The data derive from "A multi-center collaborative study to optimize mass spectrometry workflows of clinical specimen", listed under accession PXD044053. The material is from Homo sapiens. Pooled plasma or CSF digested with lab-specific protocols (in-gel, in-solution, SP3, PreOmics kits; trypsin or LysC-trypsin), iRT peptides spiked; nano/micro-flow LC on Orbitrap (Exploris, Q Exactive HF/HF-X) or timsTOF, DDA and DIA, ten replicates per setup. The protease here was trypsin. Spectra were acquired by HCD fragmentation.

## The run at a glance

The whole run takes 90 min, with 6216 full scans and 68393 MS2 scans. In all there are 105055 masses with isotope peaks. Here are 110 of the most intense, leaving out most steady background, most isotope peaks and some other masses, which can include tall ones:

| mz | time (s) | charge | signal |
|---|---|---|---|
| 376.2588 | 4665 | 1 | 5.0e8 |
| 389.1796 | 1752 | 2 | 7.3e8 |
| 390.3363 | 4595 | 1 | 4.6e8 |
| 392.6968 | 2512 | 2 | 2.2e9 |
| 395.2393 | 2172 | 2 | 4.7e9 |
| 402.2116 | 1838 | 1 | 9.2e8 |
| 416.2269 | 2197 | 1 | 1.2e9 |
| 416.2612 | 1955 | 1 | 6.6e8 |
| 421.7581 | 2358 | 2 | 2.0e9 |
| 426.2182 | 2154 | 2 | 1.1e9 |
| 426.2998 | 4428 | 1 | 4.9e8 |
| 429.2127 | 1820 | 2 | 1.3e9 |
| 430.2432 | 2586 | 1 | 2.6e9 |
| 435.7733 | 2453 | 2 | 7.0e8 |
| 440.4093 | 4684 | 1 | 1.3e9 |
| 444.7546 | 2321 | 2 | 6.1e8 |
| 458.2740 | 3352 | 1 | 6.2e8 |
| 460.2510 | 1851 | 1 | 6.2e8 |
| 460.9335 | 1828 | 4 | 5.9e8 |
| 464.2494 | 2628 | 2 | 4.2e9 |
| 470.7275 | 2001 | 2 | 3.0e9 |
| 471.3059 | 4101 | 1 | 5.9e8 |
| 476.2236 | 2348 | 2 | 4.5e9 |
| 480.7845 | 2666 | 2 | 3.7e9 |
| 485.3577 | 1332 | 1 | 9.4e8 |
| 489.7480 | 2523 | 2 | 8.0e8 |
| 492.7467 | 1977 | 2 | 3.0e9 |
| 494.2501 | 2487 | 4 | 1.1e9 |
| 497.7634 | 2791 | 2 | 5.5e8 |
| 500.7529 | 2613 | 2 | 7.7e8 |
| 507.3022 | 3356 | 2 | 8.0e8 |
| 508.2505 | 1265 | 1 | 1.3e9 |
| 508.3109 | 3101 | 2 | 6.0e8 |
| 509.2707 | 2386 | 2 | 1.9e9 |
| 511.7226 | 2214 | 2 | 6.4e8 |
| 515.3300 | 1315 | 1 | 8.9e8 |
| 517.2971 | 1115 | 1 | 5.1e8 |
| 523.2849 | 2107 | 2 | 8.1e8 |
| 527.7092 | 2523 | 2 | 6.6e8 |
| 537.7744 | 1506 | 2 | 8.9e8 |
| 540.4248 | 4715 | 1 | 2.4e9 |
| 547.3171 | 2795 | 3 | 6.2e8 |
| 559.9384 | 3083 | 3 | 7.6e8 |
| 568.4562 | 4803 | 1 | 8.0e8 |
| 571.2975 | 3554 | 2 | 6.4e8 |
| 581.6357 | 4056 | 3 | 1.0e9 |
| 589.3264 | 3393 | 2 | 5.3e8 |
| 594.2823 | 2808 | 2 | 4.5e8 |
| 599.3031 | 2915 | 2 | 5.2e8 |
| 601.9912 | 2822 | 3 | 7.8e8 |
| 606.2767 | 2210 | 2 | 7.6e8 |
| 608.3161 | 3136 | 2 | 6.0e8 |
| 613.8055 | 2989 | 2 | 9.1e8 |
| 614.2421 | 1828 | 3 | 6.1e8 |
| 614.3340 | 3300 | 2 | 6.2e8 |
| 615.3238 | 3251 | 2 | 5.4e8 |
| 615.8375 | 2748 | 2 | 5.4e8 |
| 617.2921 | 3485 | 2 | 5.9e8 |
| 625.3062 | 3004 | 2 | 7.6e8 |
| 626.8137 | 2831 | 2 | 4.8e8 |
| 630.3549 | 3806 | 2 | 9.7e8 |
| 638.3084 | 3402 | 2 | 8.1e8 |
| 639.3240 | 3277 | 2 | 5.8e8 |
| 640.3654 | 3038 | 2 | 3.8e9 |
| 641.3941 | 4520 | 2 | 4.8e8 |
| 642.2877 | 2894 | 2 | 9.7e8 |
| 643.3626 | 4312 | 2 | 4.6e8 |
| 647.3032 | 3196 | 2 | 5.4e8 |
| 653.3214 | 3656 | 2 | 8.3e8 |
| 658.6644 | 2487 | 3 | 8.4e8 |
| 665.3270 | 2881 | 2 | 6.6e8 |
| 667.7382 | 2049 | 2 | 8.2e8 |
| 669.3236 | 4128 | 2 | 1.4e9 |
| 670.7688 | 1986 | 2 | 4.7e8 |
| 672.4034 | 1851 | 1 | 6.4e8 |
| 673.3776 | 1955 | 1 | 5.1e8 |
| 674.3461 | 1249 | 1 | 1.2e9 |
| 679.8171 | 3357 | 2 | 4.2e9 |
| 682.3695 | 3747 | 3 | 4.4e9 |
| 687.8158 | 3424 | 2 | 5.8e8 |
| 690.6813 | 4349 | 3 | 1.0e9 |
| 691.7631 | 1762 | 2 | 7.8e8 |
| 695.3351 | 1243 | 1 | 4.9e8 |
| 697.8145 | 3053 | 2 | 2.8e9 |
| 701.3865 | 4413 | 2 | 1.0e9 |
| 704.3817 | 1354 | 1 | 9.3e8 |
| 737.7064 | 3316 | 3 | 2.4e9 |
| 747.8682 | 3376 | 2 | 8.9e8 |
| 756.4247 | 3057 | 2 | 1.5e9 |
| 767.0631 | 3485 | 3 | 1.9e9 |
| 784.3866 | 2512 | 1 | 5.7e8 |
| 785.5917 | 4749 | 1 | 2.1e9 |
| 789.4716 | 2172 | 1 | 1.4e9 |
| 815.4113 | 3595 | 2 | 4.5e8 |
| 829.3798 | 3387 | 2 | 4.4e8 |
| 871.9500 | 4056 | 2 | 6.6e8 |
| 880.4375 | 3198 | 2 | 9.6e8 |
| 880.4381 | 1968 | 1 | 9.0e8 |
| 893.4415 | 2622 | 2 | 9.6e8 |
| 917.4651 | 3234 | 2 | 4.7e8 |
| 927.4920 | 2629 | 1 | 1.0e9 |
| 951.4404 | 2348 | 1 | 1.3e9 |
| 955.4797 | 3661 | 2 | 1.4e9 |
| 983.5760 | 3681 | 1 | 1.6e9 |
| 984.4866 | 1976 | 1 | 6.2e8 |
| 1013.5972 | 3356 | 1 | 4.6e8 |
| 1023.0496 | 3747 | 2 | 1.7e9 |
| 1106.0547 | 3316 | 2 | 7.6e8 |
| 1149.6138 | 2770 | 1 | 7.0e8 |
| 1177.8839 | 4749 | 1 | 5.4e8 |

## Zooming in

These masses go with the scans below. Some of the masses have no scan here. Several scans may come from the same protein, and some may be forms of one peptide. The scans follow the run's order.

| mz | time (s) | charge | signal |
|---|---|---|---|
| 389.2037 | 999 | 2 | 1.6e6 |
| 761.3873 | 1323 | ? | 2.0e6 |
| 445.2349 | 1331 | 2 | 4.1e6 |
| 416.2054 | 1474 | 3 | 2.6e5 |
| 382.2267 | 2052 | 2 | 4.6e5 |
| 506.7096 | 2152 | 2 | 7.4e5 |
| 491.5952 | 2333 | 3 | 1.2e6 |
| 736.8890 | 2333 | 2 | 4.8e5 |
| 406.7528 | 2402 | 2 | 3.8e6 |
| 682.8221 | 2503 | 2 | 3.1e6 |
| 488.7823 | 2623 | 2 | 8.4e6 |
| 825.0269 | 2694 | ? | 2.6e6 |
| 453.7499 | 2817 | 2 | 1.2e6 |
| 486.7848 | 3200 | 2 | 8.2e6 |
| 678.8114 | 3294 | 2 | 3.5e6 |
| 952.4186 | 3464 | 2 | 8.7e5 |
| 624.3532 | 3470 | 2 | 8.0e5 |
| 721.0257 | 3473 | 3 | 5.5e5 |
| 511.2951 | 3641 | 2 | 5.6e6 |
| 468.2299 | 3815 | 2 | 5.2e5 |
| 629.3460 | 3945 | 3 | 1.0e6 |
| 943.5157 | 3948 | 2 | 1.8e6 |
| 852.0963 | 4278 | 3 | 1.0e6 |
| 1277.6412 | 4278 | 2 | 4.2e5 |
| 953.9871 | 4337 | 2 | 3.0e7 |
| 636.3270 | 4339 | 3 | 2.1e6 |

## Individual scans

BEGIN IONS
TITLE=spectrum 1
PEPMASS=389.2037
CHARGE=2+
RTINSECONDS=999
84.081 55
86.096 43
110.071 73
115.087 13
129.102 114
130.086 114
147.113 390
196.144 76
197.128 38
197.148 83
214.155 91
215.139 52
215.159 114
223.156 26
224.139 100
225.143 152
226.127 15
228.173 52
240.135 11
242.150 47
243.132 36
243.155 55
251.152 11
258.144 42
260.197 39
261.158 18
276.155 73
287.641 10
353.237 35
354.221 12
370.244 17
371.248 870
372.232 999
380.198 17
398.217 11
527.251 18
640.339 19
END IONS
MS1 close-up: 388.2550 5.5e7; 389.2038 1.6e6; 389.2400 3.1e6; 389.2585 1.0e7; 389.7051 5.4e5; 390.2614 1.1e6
Peak annotations:
| m/z | ion |
|---|---|
| 147.11 | y1+ |
| 261.16 | y3+ |
| 398.22 | y4+ |
| 527.25 | y5+ |
| 640.34 | y6+ |
| 251.15 | b2+ |
| 380.20 | b3+ |
| 287.64 | b5++ |
| 129.10 | y1-H2O+ |
| 130.09 | y1-NH3+ |
| 223.16 | a2+ |
| 84.08 | immonium K-NH3 |
| 86.10 | immonium L/I |
| 110.07 | immonium H |
Best match: HIEHGGK (confident)

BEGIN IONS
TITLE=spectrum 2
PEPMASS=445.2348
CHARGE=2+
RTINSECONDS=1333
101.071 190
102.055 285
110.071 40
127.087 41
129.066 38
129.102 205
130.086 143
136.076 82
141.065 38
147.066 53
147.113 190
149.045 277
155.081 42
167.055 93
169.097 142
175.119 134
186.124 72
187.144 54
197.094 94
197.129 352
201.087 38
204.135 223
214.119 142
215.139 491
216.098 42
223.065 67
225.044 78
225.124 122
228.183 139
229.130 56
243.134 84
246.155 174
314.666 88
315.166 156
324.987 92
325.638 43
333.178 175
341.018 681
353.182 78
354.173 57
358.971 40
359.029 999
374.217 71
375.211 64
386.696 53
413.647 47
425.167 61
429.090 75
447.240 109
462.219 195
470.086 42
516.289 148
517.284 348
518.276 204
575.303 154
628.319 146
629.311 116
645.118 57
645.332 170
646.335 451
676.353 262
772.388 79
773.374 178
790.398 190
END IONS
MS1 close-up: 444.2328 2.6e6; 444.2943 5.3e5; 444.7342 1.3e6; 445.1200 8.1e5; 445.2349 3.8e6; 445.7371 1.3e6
Peak annotations:
| m/z | ion |
|---|---|
| 147.11 | y1+ |
| 204.14 | y2+ |
| 333.18 | y3+ |
| 462.22 | y4+ |
| 575.30 | y5+ |
| 676.35 | y6+ |
| 790.40 | y7+ |
| 214.12 | b2+ |
| 315.17 | b3+ |
| 129.10 | y1-H2O+ |
| 130.09 | y1-NH3+ |
| 772.39 | y7-H2O+ |
| 773.37 | y7-NH3+ |
| 386.70 | y7-H2O++ |
| 197.09 | b2-NH3+ |
| 186.12 | a2+ |
| 102.06 | immonium E |
Best match: VNTLEEGK (confident)

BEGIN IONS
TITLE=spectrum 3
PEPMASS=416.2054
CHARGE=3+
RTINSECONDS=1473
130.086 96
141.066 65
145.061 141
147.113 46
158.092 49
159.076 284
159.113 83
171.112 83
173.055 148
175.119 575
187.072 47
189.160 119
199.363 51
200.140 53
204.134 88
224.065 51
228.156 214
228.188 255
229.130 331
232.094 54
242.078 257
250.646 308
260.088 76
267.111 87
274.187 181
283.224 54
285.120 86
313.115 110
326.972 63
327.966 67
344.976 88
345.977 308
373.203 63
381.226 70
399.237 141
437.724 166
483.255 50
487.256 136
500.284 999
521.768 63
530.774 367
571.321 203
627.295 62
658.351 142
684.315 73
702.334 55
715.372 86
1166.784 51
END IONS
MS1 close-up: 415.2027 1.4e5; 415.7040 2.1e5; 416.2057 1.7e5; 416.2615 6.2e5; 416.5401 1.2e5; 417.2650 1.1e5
Peak annotations: -
Best match: none found

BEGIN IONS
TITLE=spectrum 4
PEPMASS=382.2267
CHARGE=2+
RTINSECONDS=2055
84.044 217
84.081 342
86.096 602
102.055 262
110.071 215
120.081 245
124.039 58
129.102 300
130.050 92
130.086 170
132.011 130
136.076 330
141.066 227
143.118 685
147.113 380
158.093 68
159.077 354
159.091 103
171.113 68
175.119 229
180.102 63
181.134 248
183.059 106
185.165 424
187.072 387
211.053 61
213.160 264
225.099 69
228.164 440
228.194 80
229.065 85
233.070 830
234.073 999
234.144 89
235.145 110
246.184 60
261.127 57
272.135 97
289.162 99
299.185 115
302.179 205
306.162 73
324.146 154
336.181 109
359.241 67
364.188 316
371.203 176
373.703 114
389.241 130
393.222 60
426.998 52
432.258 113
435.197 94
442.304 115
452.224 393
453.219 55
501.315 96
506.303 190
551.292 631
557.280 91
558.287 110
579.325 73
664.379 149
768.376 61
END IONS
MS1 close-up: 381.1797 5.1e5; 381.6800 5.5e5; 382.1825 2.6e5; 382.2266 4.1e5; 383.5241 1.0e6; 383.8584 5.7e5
Peak annotations:
| m/z | ion |
|---|---|
| 175.12 | y1+ |
| 289.16 | y3+ |
| 452.22 | y4+ |
| 551.29 | y5+ |
| 664.38 | y6+ |
| 213.16 | b2+ |
| 158.09 | y1-NH3+ |
| 272.14 | y3-NH3+ |
| 435.20 | y4-NH3+ |
| 185.17 | a2+ |
| 86.10 | immonium L/I |
| 136.08 | immonium Y |
Best match: VLVYGGR (probable)

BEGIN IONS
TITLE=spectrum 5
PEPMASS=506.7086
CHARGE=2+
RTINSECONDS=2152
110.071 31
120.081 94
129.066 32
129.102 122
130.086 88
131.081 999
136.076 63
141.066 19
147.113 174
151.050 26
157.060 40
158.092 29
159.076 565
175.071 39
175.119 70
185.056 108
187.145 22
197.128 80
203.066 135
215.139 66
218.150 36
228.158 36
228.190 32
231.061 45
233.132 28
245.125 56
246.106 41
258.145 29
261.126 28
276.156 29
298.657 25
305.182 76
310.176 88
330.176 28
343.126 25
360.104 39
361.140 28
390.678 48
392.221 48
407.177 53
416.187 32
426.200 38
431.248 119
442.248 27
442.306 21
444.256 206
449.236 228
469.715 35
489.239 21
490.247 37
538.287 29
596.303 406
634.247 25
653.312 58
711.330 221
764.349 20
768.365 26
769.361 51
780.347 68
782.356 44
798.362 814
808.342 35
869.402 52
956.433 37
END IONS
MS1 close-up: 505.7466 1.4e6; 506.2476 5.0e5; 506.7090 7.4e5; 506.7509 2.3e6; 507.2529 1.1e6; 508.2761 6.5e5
Peak annotations:
| m/z | ion |
|---|---|
| 147.11 | y1+ |
| 310.18 | y2+ |
| 538.29 | y4+ |
| 653.31 | y5+ |
| 782.36 | y6+ |
| 231.06 | b2+ |
| 360.10 | b3+ |
| 129.10 | y1-H2O+ |
| 130.09 | y1-NH3+ |
| 764.35 | y6-H2O+ |
| 203.07 | a2+ |
| 136.08 | immonium Y |
Best match: DDEDDIYK (probable)

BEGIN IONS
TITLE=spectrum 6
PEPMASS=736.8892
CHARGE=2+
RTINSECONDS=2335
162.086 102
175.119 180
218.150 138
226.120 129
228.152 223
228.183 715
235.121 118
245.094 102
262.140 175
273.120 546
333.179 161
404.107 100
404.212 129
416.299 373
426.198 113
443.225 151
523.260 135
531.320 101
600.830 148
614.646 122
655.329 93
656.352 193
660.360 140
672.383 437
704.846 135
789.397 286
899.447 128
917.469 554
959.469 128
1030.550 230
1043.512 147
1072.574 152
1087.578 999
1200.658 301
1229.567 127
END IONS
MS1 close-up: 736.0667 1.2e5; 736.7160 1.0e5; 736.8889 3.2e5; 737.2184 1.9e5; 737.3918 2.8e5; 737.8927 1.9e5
Peak annotations:
| m/z | ion |
|---|---|
| 416.30 | y3+ |
| 531.32 | y4+ |
| 660.36 | y5+ |
| 789.40 | y6+ |
| 917.47 | y7+ |
| 1030.55 | y8+ |
| 1087.58 | y9+ |
| 1200.66 | y10+ |
| 600.83 | y10++ |
| 273.12 | b3+ |
| 443.23 | b5+ |
| 899.45 | y7-H2O+ |
| 656.35 | y11-NH3++ |
| 426.20 | b5-NH3+ |
| 655.33 | b12-NH3++ |
Best match: SGQLGIQEEDLRK (confident)

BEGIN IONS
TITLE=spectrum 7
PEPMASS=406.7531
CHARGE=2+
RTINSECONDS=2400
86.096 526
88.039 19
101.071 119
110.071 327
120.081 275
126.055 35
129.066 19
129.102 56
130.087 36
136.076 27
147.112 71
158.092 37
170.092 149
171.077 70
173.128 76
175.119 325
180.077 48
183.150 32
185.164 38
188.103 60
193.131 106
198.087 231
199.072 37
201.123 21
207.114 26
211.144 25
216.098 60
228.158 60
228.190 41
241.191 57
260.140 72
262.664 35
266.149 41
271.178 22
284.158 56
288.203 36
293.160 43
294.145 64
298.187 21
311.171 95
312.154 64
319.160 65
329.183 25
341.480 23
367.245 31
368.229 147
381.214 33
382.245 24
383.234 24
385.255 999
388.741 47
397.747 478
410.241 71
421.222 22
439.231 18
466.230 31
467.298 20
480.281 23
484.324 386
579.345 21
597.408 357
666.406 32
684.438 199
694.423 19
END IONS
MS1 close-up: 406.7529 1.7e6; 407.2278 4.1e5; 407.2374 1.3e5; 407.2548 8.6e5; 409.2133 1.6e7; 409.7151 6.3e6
Peak annotations:
| m/z | ion |
|---|---|
| 175.12 | y1+ |
| 288.20 | y2+ |
| 385.26 | y3+ |
| 484.32 | y4+ |
| 597.41 | y5+ |
| 684.44 | y6+ |
| 216.10 | b2+ |
| 329.18 | b3+ |
| 158.09 | y1-NH3+ |
| 271.18 | y2-NH3+ |
| 367.25 | y3-H2O+ |
| 368.23 | y3-NH3+ |
| 467.30 | y4-NH3+ |
| 198.09 | b2-H2O+ |
| 199.07 | b2-NH3+ |
| 311.17 | b3-H2O+ |
| 312.15 | b3-NH3+ |
| 410.24 | b4-H2O+ |
| 101.07 | a1+ |
| 188.10 | a2+ |
| 397.75 | precursor-H2O++ |
| 173.13 | int. SI-CO |
| 183.15 | int. PL-CO |
| 201.12 | int. SI |
| 211.14 | int. PL |
| 86.10 | immonium L/I |
Best match: QSIVPLR (likely); QSLVPLR (unlikely)
The sequence fits with Ile and with Leu.

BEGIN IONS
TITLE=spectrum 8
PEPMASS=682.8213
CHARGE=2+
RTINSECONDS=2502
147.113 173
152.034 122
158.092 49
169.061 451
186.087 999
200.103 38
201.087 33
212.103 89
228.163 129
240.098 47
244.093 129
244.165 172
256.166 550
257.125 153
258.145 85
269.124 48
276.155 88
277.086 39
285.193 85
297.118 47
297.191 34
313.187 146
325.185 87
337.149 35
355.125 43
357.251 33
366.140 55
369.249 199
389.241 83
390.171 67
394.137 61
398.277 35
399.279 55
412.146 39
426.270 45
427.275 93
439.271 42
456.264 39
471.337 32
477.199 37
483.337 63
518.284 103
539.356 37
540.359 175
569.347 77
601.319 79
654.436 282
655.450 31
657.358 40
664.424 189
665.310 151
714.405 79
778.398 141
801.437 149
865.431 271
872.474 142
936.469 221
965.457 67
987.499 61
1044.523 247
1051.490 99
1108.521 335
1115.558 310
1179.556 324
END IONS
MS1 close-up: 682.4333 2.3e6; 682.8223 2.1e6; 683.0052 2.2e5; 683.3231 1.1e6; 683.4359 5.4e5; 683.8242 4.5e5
Peak annotations:
| m/z | ion |
|---|---|
| 147.11 | y1+ |
| 276.16 | y2+ |
| 389.24 | y3+ |
| 518.28 | y4+ |
| 665.31 | y5+ |
| 778.40 | y6+ |
| 865.43 | y7+ |
| 936.47 | y8+ |
| 1051.49 | y9+ |
| 1108.52 | y10+ |
| 1179.56 | y11+ |
| 186.09 | b2+ |
| 257.13 | b3+ |
| 258.15 | y2-H2O+ |
| 601.32 | y5-CH4SO+ |
| 714.41 | y6-CH4SO+ |
| 801.44 | y7-CH4SO+ |
| 872.47 | y8-CH4SO+ |
| 987.50 | y9-CH4SO+ |
| 1044.52 | y10-CH4SO+ |
| 1115.56 | y11-CH4SO+ |
| 169.06 | b2-NH3+ |
| 240.10 | b3-NH3+ |
| 297.12 | b4-NH3+ |
| 412.15 | b5-NH3+ |
| 158.09 | a2+ |
| 200.10 | int. QA |
| 244.09 | int. AGD |
| 277.09 | int. M[+15.9949]E |
| 390.17 | int. LM[+15.9949]E |
| 477.20 | int. SLM[+15.9949]E |
Best match: GQAGDASLM[+15.9949]ELEK (confident)

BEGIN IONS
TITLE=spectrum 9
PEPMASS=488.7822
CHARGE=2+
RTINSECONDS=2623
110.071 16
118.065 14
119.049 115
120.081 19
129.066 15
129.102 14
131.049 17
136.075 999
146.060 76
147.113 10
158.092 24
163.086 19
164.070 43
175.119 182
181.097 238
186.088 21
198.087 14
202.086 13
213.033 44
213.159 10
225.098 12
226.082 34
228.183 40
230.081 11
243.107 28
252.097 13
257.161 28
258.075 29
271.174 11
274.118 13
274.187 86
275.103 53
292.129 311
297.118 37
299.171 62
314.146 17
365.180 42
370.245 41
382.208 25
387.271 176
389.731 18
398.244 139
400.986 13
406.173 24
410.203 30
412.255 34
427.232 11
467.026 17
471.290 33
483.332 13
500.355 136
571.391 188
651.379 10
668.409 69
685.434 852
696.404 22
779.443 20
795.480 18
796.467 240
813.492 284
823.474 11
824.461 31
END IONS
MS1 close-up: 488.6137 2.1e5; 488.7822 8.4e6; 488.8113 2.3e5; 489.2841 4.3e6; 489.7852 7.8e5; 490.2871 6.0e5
Peak annotations:
| m/z | ion |
|---|---|
| 175.12 | y1+ |
| 500.36 | y4+ |
| 571.39 | y5+ |
| 685.43 | y6+ |
| 292.13 | b2+ |
| 406.17 | b3+ |
| 158.09 | y1-NH3+ |
| 271.17 | y2-NH3+ |
| 483.33 | y4-NH3+ |
| 668.41 | y6-NH3+ |
| 274.12 | b2-H2O+ |
Best match: TW[+3.9949]NAVLLR (probable)

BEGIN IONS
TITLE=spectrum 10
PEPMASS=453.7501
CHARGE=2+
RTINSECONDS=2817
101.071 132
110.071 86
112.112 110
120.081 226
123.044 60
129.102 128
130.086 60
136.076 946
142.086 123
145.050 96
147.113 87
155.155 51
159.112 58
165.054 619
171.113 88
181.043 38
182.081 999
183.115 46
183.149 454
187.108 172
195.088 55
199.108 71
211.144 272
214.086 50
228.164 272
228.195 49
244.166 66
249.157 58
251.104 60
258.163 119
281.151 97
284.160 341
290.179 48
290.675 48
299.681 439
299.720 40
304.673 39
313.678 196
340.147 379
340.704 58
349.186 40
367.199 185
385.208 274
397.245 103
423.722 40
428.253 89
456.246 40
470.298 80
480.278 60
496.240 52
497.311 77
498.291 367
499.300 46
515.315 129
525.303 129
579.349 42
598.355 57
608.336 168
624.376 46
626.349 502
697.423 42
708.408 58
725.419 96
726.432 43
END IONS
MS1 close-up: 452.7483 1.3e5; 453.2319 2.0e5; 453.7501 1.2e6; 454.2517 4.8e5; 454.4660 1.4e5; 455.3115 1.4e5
Peak annotations: -
Best match: unknown

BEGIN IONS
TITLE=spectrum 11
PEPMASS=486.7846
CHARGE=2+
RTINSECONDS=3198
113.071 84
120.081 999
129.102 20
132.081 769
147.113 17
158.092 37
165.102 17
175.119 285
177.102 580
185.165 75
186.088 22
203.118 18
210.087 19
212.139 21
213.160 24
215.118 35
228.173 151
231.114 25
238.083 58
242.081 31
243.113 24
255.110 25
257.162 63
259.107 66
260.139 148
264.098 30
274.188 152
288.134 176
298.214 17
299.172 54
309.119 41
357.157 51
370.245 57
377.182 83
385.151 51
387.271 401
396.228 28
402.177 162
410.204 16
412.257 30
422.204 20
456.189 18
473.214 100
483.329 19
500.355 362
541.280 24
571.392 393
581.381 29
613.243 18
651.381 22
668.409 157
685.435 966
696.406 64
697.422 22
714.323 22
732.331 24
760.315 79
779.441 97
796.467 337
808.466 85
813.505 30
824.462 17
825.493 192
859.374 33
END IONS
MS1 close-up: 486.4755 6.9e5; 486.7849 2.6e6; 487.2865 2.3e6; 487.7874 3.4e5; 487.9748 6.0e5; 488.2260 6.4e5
Against scan 9, this peptide measures about 4.00 Da lighter. Recurring here: that scan's y1+, y4+, y5+ and y6+. Shifted by that mass: that scan's b2+ to 288.13, b3+ to 402.18.
Peak annotations:
| m/z | ion |
|---|---|
| 175.12 | y1+ |
| 500.36 | y4+ |
| 571.39 | y5+ |
| 685.44 | y6+ |
| 288.13 | b2+ |
| 402.18 | b3+ |
| 473.21 | b4+ |
| 158.09 | y1-NH3+ |
| 483.33 | y4-NH3+ |
| 668.41 | y6-NH3+ |
| 385.15 | b3-NH3+ |
| 456.19 | b4-NH3+ |
| 260.14 | a2+ |
Best match: TWNAVLLR (likely); TWNALVLR (unlikely)
Two adjacent residues could be the other way round.

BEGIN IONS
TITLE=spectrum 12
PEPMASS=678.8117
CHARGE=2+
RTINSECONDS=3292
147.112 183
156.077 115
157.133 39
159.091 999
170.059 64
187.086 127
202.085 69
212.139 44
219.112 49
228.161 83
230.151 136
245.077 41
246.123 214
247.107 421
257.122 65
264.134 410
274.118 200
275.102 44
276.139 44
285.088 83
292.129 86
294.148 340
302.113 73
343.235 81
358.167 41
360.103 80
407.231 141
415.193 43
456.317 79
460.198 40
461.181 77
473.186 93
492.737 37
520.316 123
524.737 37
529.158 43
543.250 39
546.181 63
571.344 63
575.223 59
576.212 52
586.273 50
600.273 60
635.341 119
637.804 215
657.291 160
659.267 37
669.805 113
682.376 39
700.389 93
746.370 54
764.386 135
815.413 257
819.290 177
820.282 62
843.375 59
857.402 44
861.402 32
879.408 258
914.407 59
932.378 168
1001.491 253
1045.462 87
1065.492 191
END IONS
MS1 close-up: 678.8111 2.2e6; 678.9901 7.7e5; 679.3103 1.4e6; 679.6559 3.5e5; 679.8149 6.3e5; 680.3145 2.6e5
Peak annotations:
| m/z | ion |
|---|---|
| 147.11 | y1+ |
| 294.15 | y2+ |
| 407.23 | y3+ |
| 520.32 | y4+ |
| 635.34 | y5+ |
| 764.39 | y6+ |
| 879.41 | y7+ |
| 1065.49 | y8+ |
| 292.13 | b2+ |
| 230.15 | y2-CH4SO+ |
| 276.14 | y2-H2O+ |
| 343.24 | y3-CH4SO+ |
| 456.32 | y4-CH4SO+ |
| 571.34 | y5-CH4SO+ |
| 700.39 | y6-CH4SO+ |
| 746.37 | y6-H2O+ |
| 815.41 | y7-CH4SO+ |
| 861.40 | y7-H2O+ |
| 1001.49 | y8-CH4SO+ |
| 524.74 | y8-NH3++ |
| 274.12 | b2-H2O+ |
| 275.10 | b2-NH3+ |
| 460.20 | b3-H2O+ |
| 461.18 | b3-NH3+ |
| 575.22 | b4-H2O+ |
| 576.21 | b4-NH3+ |
| 819.29 | b6-H2O+ |
| 820.28 | b6-NH3+ |
| 932.38 | b7-H2O+ |
| 1045.46 | b8-H2O+ |
| 264.13 | a2+ |
| 669.81 | precursor-H2O++ |
| 245.08 | int. DE |
| 302.11 | int. WD |
| 360.10 | int. DED |
| 473.19 | int. DEDL |
| 546.18 | int. WDED |
| 159.09 | immonium W |
Best match: QYWDEDLLM[+15.9949]K (confident)

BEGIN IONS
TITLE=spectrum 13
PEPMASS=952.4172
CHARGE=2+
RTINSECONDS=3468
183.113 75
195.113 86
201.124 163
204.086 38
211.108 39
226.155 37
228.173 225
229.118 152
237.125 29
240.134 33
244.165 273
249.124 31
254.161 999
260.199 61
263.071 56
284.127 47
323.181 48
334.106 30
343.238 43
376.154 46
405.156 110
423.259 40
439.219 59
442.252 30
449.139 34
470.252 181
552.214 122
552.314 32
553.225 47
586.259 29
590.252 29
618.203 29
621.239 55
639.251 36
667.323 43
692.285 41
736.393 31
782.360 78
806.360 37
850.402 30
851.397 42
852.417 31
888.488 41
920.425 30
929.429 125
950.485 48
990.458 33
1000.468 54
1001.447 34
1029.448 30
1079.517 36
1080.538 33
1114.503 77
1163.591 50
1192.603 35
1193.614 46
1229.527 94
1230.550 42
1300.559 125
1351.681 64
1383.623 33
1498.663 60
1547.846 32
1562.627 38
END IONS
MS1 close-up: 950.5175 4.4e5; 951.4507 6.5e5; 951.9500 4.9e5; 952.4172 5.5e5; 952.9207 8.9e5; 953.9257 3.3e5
Peak annotations:
| m/z | ion |
|---|---|
| 260.20 | y2+ |
| 423.26 | y3+ |
| 667.32 | y5+ |
| 782.36 | y6+ |
| 929.43 | y7+ |
| 1000.47 | y8+ |
| 1114.50 | y9+ |
| 1229.53 | y10+ |
| 1300.56 | y11+ |
| 1562.63 | y13+ |
| 229.12 | b2+ |
| 211.11 | b2-H2O+ |
| 439.22 | b4-H2O+ |
| 586.26 | b5-H2O+ |
| 201.12 | a2+ |
| 334.11 | int. DM[+15.9949]A |
| 376.15 | int. LDM[+15.9949] |
Best match: EVLDM[+15.9949]ADNAFDDEYLK (confident)

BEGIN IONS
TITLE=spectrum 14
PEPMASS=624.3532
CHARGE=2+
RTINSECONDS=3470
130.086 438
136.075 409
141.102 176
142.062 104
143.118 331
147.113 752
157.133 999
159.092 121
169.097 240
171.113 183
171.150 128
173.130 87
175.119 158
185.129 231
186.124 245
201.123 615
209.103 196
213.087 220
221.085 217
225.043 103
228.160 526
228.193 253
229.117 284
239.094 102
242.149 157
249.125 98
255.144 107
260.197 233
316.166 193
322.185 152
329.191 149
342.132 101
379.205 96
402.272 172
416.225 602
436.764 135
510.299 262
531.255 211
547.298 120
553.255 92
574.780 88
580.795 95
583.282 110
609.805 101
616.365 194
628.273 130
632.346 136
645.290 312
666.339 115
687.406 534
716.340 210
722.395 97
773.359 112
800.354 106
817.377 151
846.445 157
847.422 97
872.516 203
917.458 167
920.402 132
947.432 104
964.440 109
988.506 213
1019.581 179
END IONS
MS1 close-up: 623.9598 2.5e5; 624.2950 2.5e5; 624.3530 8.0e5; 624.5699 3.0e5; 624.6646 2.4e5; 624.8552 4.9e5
Peak annotations:
| m/z | ion |
|---|---|
| 147.11 | y1+ |
| 260.20 | y2+ |
| 402.27 | y4+ |
| 616.37 | y6+ |
| 687.41 | y7+ |
| 872.52 | y8+ |
| 436.76 | y8++ |
| 1019.58 | y9+ |
| 510.30 | y9++ |
| 229.12 | b2+ |
| 632.35 | b5+ |
| 846.45 | b7+ |
| 917.46 | b8+ |
| 988.51 | b9+ |
| 130.09 | y1-NH3+ |
| 201.12 | a2+ |
Best match: DLFK[+57.0215]AVDAALK (probable)

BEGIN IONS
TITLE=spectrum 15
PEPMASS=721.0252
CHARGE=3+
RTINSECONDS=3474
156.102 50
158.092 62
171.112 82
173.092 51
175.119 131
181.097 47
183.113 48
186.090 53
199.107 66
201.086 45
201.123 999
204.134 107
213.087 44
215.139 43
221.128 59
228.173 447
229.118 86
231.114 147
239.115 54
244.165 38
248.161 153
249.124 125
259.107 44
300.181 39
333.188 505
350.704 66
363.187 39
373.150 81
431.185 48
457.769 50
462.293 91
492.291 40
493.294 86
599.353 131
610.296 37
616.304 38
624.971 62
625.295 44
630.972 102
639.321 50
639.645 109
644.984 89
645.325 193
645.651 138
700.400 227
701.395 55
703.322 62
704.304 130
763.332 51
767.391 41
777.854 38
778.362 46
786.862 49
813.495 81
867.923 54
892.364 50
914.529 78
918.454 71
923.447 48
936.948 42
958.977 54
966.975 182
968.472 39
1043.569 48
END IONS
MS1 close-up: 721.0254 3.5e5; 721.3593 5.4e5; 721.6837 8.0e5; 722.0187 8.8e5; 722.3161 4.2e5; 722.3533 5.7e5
Peak annotations:
| m/z | ion |
|---|---|
| 248.16 | y2+ |
| 462.29 | y4+ |
| 599.35 | y5+ |
| 300.18 | y5++ |
| 700.40 | y6+ |
| 350.70 | y6++ |
| 914.53 | y8+ |
| 457.77 | y8++ |
| 1043.57 | y9+ |
| 767.39 | y13++ |
| 867.92 | y15++ |
| 918.45 | y16++ |
| 966.98 | y17++ |
| 644.98 | y17+++ |
| 229.12 | b2+ |
| 201.12 | a2+ |
| 645.33 | y17+++ isotope |
Best match: DIPTNSPELEETLTHTITK with a sodium ion in place of a proton (+21.982 Da) (unlocalised) (probable)

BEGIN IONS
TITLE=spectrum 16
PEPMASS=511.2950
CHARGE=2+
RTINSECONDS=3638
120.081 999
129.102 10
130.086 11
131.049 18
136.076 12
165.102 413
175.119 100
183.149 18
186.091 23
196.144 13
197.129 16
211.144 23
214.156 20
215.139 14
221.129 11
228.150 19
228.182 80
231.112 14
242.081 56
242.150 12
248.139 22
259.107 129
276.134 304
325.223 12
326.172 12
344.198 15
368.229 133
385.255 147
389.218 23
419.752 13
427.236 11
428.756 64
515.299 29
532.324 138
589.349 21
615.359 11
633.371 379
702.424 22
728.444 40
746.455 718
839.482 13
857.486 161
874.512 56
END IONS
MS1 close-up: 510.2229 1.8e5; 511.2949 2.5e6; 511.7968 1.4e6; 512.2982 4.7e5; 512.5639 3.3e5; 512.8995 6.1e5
Peak annotations:
| m/z | ion |
|---|---|
| 175.12 | y1+ |
| 385.26 | y3+ |
| 532.32 | y4+ |
| 633.37 | y5+ |
| 746.46 | y6+ |
| 874.51 | y7+ |
| 276.13 | b2+ |
| 389.22 | b3+ |
| 368.23 | y3-NH3+ |
| 515.30 | y4-NH3+ |
| 615.36 | y5-H2O+ |
| 728.44 | y6-H2O+ |
| 857.49 | y7-NH3+ |
| 428.76 | y7-H2O++ |
| 259.11 | b2-NH3+ |
| 248.14 | a2+ |
| 183.15 | int. PL-CO |
| 197.13 | int. LT-H2O |
| 211.14 | int. PL |
| 214.16 | int. QL-CO |
| 215.14 | int. LT |
| 242.15 | int. QL |
| 120.08 | immonium F |
Best match: FQLTFPLR (confident)

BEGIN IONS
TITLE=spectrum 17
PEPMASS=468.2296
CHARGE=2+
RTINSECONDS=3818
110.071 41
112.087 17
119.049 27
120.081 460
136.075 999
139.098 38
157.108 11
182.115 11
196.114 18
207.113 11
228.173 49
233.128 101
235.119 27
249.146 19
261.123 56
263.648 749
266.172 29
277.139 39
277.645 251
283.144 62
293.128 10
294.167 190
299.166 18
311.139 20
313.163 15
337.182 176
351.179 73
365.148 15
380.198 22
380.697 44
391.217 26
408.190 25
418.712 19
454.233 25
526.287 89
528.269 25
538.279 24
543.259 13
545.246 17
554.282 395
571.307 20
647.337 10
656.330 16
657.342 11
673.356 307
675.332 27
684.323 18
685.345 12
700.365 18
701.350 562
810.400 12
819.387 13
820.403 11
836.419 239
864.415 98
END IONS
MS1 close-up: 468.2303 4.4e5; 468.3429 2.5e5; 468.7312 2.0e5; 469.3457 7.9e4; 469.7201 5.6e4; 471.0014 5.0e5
Peak annotations:
| m/z | ion |
|---|---|
| 408.19 | y3+ |
| 545.25 | y4+ |
| 701.35 | y5+ |
| 351.18 | y5++ |
| 391.22 | b3+ |
| 528.27 | b4+ |
| 684.32 | y5-NH3+ |
| 207.11 | a2+ |
| 110.07 | immonium H |
| 112.09 | immonium R-NH3 |
| 120.08 | immonium F |
Best match: FSRHC[+57.0215]TK (likely)

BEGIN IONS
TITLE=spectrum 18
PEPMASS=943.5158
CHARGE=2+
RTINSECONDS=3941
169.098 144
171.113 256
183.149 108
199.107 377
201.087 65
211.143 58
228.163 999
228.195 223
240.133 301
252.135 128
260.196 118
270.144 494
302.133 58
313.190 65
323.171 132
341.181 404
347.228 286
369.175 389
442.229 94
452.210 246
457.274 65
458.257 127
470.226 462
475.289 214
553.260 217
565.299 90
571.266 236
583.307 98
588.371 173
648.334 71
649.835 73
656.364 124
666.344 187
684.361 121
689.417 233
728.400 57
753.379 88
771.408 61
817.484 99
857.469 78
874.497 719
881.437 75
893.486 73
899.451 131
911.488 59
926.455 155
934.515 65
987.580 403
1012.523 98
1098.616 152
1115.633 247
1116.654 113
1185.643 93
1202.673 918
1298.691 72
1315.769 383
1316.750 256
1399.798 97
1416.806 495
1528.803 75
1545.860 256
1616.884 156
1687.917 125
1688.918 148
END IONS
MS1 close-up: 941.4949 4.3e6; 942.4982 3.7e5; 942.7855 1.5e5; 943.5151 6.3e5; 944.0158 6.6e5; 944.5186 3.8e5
Peak annotations:
| m/z | ion |
|---|---|
| 260.20 | y2+ |
| 347.23 | y3+ |
| 475.29 | y4+ |
| 588.37 | y5+ |
| 689.42 | y6+ |
| 817.48 | y7+ |
| 874.50 | y8+ |
| 987.58 | y9+ |
| 1115.63 | y10+ |
| 1202.67 | y11+ |
| 1315.77 | y12+ |
| 1416.81 | y13+ |
| 1545.86 | y14+ |
| 1616.88 | y15+ |
| 1687.92 | y16+ |
| 199.11 | b2+ |
| 270.14 | b3+ |
| 341.18 | b4+ |
| 470.23 | b5+ |
| 571.27 | b6+ |
| 684.36 | b7+ |
| 899.45 | b9+ |
| 1012.52 | b10+ |
| 457.27 | y4-H2O+ |
| 458.26 | y4-NH3+ |
| 857.47 | y8-NH3+ |
| 1098.62 | y10-NH3+ |
| 1185.64 | y11-NH3+ |
| 1528.80 | y14-NH3+ |
| 252.14 | b3-H2O+ |
| 323.17 | b4-H2O+ |
| 452.21 | b5-H2O+ |
| 553.26 | b6-H2O+ |
| 666.34 | b7-H2O+ |
| 753.38 | b8-H2O+ |
| 881.44 | b9-H2O+ |
| 171.11 | a2+ |
| 442.23 | a5+ |
| 656.36 | a7+ |
| 934.52 | precursor-H2O++ |
| 169.10 | int. PA |
| 201.09 | int. AE |
| 240.13 | int. PAA |
| 302.13 | int. AET |
| 369.18 | int. PAAE |
| 583.31 | int. PAAETL |
| 1688.92 | y16+ isotope |
Best match: TPAAETLSQLGQTLQSLK (confident)

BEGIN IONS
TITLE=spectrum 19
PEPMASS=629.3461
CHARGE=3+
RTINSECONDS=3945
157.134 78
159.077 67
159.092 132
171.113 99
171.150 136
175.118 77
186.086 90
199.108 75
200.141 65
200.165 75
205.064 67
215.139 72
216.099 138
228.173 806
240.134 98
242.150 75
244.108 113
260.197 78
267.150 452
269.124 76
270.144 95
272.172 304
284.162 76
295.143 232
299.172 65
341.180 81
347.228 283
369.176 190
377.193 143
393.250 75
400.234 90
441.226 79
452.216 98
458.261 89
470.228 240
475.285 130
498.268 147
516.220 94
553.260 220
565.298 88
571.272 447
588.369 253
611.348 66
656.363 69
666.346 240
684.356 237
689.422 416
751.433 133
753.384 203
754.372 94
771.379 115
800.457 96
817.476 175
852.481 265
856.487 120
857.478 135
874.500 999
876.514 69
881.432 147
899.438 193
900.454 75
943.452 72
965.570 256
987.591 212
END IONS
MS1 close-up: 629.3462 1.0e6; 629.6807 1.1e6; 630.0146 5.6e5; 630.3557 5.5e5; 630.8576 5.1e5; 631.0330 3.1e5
The same neutral mass as scan 18, at another charge and at about the same time. Shared peaks include scan 18's y2+, y3+, y4+, y5+, y6+, y7+, y8+ and y9+.
Peak annotations:
| m/z | ion |
|---|---|
| 260.20 | y2+ |
| 347.23 | y3+ |
| 475.29 | y4+ |
| 588.37 | y5+ |
| 689.42 | y6+ |
| 817.48 | y7+ |
| 874.50 | y8+ |
| 987.59 | y9+ |
| 199.11 | b2+ |
| 270.14 | b3+ |
| 341.18 | b4+ |
| 470.23 | b5+ |
| 571.27 | b6+ |
| 684.36 | b7+ |
| 771.38 | b8+ |
| 899.44 | b9+ |
| 458.26 | y4-NH3+ |
| 800.46 | y7-NH3+ |
| 400.23 | y7-H2O++ |
| 856.49 | y8-H2O+ |
| 857.48 | y8-NH3+ |
| 452.22 | b5-H2O+ |
| 553.26 | b6-H2O+ |
| 666.35 | b7-H2O+ |
| 753.38 | b8-H2O+ |
| 881.43 | b9-H2O+ |
| 171.11 | a2+ |
| 242.15 | a3+ |
| 656.36 | a7+ |
| 186.09 | int. GQ |
| 215.14 | int. TL |
| 216.10 | int. SQ |
| 240.13 | int. PAA |
| 299.17 | int. QLG |
| 369.18 | int. PAAE |
Best match: TPAAETLSQLGQTLQSLK (confident)

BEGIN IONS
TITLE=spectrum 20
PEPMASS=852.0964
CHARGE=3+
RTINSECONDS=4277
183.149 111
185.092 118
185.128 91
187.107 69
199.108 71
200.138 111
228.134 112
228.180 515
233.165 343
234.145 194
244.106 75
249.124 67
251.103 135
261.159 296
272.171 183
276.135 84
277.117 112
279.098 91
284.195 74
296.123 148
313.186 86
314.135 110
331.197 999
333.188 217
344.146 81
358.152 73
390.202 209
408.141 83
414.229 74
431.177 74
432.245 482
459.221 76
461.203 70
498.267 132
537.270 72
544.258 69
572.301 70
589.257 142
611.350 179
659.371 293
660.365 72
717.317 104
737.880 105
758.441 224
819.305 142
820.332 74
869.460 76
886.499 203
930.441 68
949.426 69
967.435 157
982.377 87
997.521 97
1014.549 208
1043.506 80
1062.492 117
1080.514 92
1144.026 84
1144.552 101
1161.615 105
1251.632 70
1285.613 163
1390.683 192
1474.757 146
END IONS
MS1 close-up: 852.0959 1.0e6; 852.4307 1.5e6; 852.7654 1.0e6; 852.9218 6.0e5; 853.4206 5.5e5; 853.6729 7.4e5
Peak annotations:
| m/z | ion |
|---|---|
| 234.15 | y2+ |
| 331.20 | y3+ |
| 432.25 | y4+ |
| 659.37 | y6+ |
| 758.44 | y7+ |
| 886.50 | y8+ |
| 1014.55 | y9+ |
| 1161.62 | y10+ |
| 1474.76 | y13+ |
| 737.88 | y13++ |
| 261.16 | b2+ |
| 390.20 | b3+ |
| 537.27 | b4+ |
| 967.44 | b8+ |
| 1080.51 | b9+ |
| 313.19 | y3-H2O+ |
| 997.52 | y9-NH3+ |
| 949.43 | b8-H2O+ |
| 233.17 | a2+ |
| 185.09 | int. PS |
| 199.11 | int. TP |
| 200.14 | int. QV-CO |
| 228.13 | int. QV |
| 249.12 | int. FE-CO |
| 276.14 | int. FQ |
| 277.12 | int. FE |
| 296.12 | int. PSE-H2O |
| 314.14 | int. PSE |
| 344.15 | int. LDD |
| 431.18 | int. SLDD |
| 461.20 | int. PSEF |
| 589.26 | int. PSEFQ |
| 717.32 | int. PSEFQQ |
Best match: LFEFSLDDLPSEFQQVNITPSK (confident)

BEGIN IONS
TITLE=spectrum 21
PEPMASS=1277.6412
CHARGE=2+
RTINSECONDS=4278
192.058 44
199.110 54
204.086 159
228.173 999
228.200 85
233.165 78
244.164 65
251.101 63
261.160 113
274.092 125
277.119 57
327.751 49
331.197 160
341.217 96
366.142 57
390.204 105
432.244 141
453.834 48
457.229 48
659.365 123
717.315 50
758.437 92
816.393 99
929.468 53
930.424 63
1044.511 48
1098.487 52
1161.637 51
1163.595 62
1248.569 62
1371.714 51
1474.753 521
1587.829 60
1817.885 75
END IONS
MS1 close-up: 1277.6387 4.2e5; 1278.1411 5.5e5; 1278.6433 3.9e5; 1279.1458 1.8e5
Same neutral mass as scan 20, in a different charge state and at about the same time. Recurring here: scan 20's b2+, b3+, y3+, y4+, y6+, y7+, y10+ and y13+.
Peak annotations:
| m/z | ion |
|---|---|
| 331.20 | y3+ |
| 432.24 | y4+ |
| 659.37 | y6+ |
| 758.44 | y7+ |
| 1161.64 | y10+ |
| 1474.75 | y13+ |
| 1587.83 | y14+ |
| 1817.89 | y16+ |
| 261.16 | b2+ |
| 390.20 | b3+ |
| 233.17 | a2+ |
| 457.23 | int. LDDL |
| 717.32 | int. PSEFQQ |
Best match: LFEFSLDDLPSEFQQVNITPSK (probable)

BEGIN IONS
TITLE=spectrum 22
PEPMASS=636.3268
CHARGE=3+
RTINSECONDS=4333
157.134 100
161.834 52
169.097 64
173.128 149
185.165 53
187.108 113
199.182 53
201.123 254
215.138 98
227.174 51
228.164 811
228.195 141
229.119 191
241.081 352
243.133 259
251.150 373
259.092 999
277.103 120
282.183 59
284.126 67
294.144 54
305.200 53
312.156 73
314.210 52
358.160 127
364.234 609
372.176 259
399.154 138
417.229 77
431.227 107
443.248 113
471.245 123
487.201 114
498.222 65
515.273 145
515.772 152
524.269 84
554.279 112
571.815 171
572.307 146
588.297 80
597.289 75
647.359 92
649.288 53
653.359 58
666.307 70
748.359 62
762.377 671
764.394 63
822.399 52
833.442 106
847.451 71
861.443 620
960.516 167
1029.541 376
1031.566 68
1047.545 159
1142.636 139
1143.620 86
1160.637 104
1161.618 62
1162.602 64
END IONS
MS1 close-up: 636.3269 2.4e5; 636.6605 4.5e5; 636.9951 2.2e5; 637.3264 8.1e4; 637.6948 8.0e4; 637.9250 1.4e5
Peak annotations:
| m/z | ion |
|---|---|
| 277.10 | y2+ |
| 251.15 | b2+ |
| 364.23 | b3+ |
| 762.38 | b7+ |
| 861.44 | b8+ |
| 431.23 | b8++ |
| 960.52 | b9+ |
| 1047.55 | b10+ |
| 1160.64 | b11+ |
| 259.09 | y2-H2O+ |
| 358.16 | y3-H2O+ |
| 487.20 | y4-H2O+ |
| 1029.54 | b10-H2O+ |
| 515.27 | b10-H2O++ |
| 571.82 | b11-H2O++ |
| 169.10 | int. PA |
| 173.13 | int. SI-CO |
| 187.11 | int. VS |
| 199.18 | int. II-CO |
| 201.12 | int. SI |
| 215.14 | int. IE-CO |
| 227.17 | int. II |
| 229.12 | int. EV |
| 243.13 | int. IE |
| 282.18 | int. LPA |
| 284.13 | int. PAD |
| 372.18 | int. IEE |
| 443.25 | int. SIIE |
| 471.25 | int. IEEV |
| 498.22 | int. PADDV |
| 597.29 | int. PADDVV |
| 515.77 | b10-H2O++ isotope |
Best match: LHLPADDVVSIIEEVEE (confident)

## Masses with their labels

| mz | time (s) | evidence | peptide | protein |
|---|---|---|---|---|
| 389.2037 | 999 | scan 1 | HIEHGGK | ADAM22 |
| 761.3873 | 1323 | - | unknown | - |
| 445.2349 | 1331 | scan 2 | VNTLEEGK | NPTX1 |
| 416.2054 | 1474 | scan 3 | unknown | - |
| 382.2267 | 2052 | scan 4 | VLVYGGR | QDPR |
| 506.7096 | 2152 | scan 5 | DDEDDIYK | SCG2 |
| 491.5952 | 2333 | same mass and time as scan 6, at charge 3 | SGQLGIQEEDLRK | SCG2 |
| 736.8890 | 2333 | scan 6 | SGQLGIQEEDLRK | SCG2 |
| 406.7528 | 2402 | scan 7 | QSIVPLR (I or L uncertain) | ADAM22 (or a close relative) |
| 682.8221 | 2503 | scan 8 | GQAGDASLM[+15.9949]ELEK | ADAM22 |
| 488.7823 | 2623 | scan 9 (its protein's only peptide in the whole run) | TW[+3.9949]NAVLLR | GALE (rests on one peptide) |
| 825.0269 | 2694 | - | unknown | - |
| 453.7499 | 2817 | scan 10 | unknown | - |
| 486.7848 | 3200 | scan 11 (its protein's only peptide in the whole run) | TWNAVLLR (uncertain) | GALE, if the peptide is right (rests on one peptide) |
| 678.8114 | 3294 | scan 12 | QYWDEDLLM[+15.9949]K | SCG2 |
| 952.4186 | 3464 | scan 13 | EVLDM[+15.9949]ADNAFDDEYLK | ART3 |
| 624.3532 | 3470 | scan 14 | DLFK[+57.0215]AVDAALK | KNG1 |
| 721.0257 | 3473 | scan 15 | DIPTNSPELEETLTHTITK plus a sodium ion in place of a proton (+21.982 Da), site not determined | KNG1 |
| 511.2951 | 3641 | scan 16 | FQLTFPLR | NPTX1 |
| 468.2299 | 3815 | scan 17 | FSRHC[+57.0215]TK (uncertain) | SORCS3, if the peptide is right |
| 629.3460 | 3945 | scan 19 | TPAAETLSQLGQTLQSLK | NPTX1 |
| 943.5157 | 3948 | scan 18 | TPAAETLSQLGQTLQSLK | NPTX1 |
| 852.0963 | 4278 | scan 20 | LFEFSLDDLPSEFQQVNITPSK | ADAM22 |
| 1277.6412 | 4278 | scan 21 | LFEFSLDDLPSEFQQVNITPSK | ADAM22 |
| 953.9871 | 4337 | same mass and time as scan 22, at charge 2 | LHLPADDVVSIIEEVEE | VGF |
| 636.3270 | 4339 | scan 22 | LHLPADDVVSIIEEVEE | VGF |

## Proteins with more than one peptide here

- Scans 1, 7, 8, 20 and 21: 4 peptides of Disintegrin and metalloproteinase domain-containing protein 22 (ADAM22, Q9P0K1). These scans cover residues 26-38, 48-54, 119-125 and 192-213 of its 906 residues. 1 of the peptides could also come from a close relative.
- Scans 2, 16, 18 and 19: 3 peptides of Neuronal pentraxin-1 (NPTX1, Q15818). These scans cover residues 124-141, 181-188 and 228-235 of its 432 residues.
- Scans 5, 6 and 12: 3 peptides of Secretogranin-2 (SCG2, P13521). These scans cover residues 228-235, 285-297 and 583-592 of its 617 residues.
- Scans 14 and 15: 2 peptides of Kininogen-1 (KNG1, P01042). These scans cover residues 32-42 and 270-288 of its 644 residues.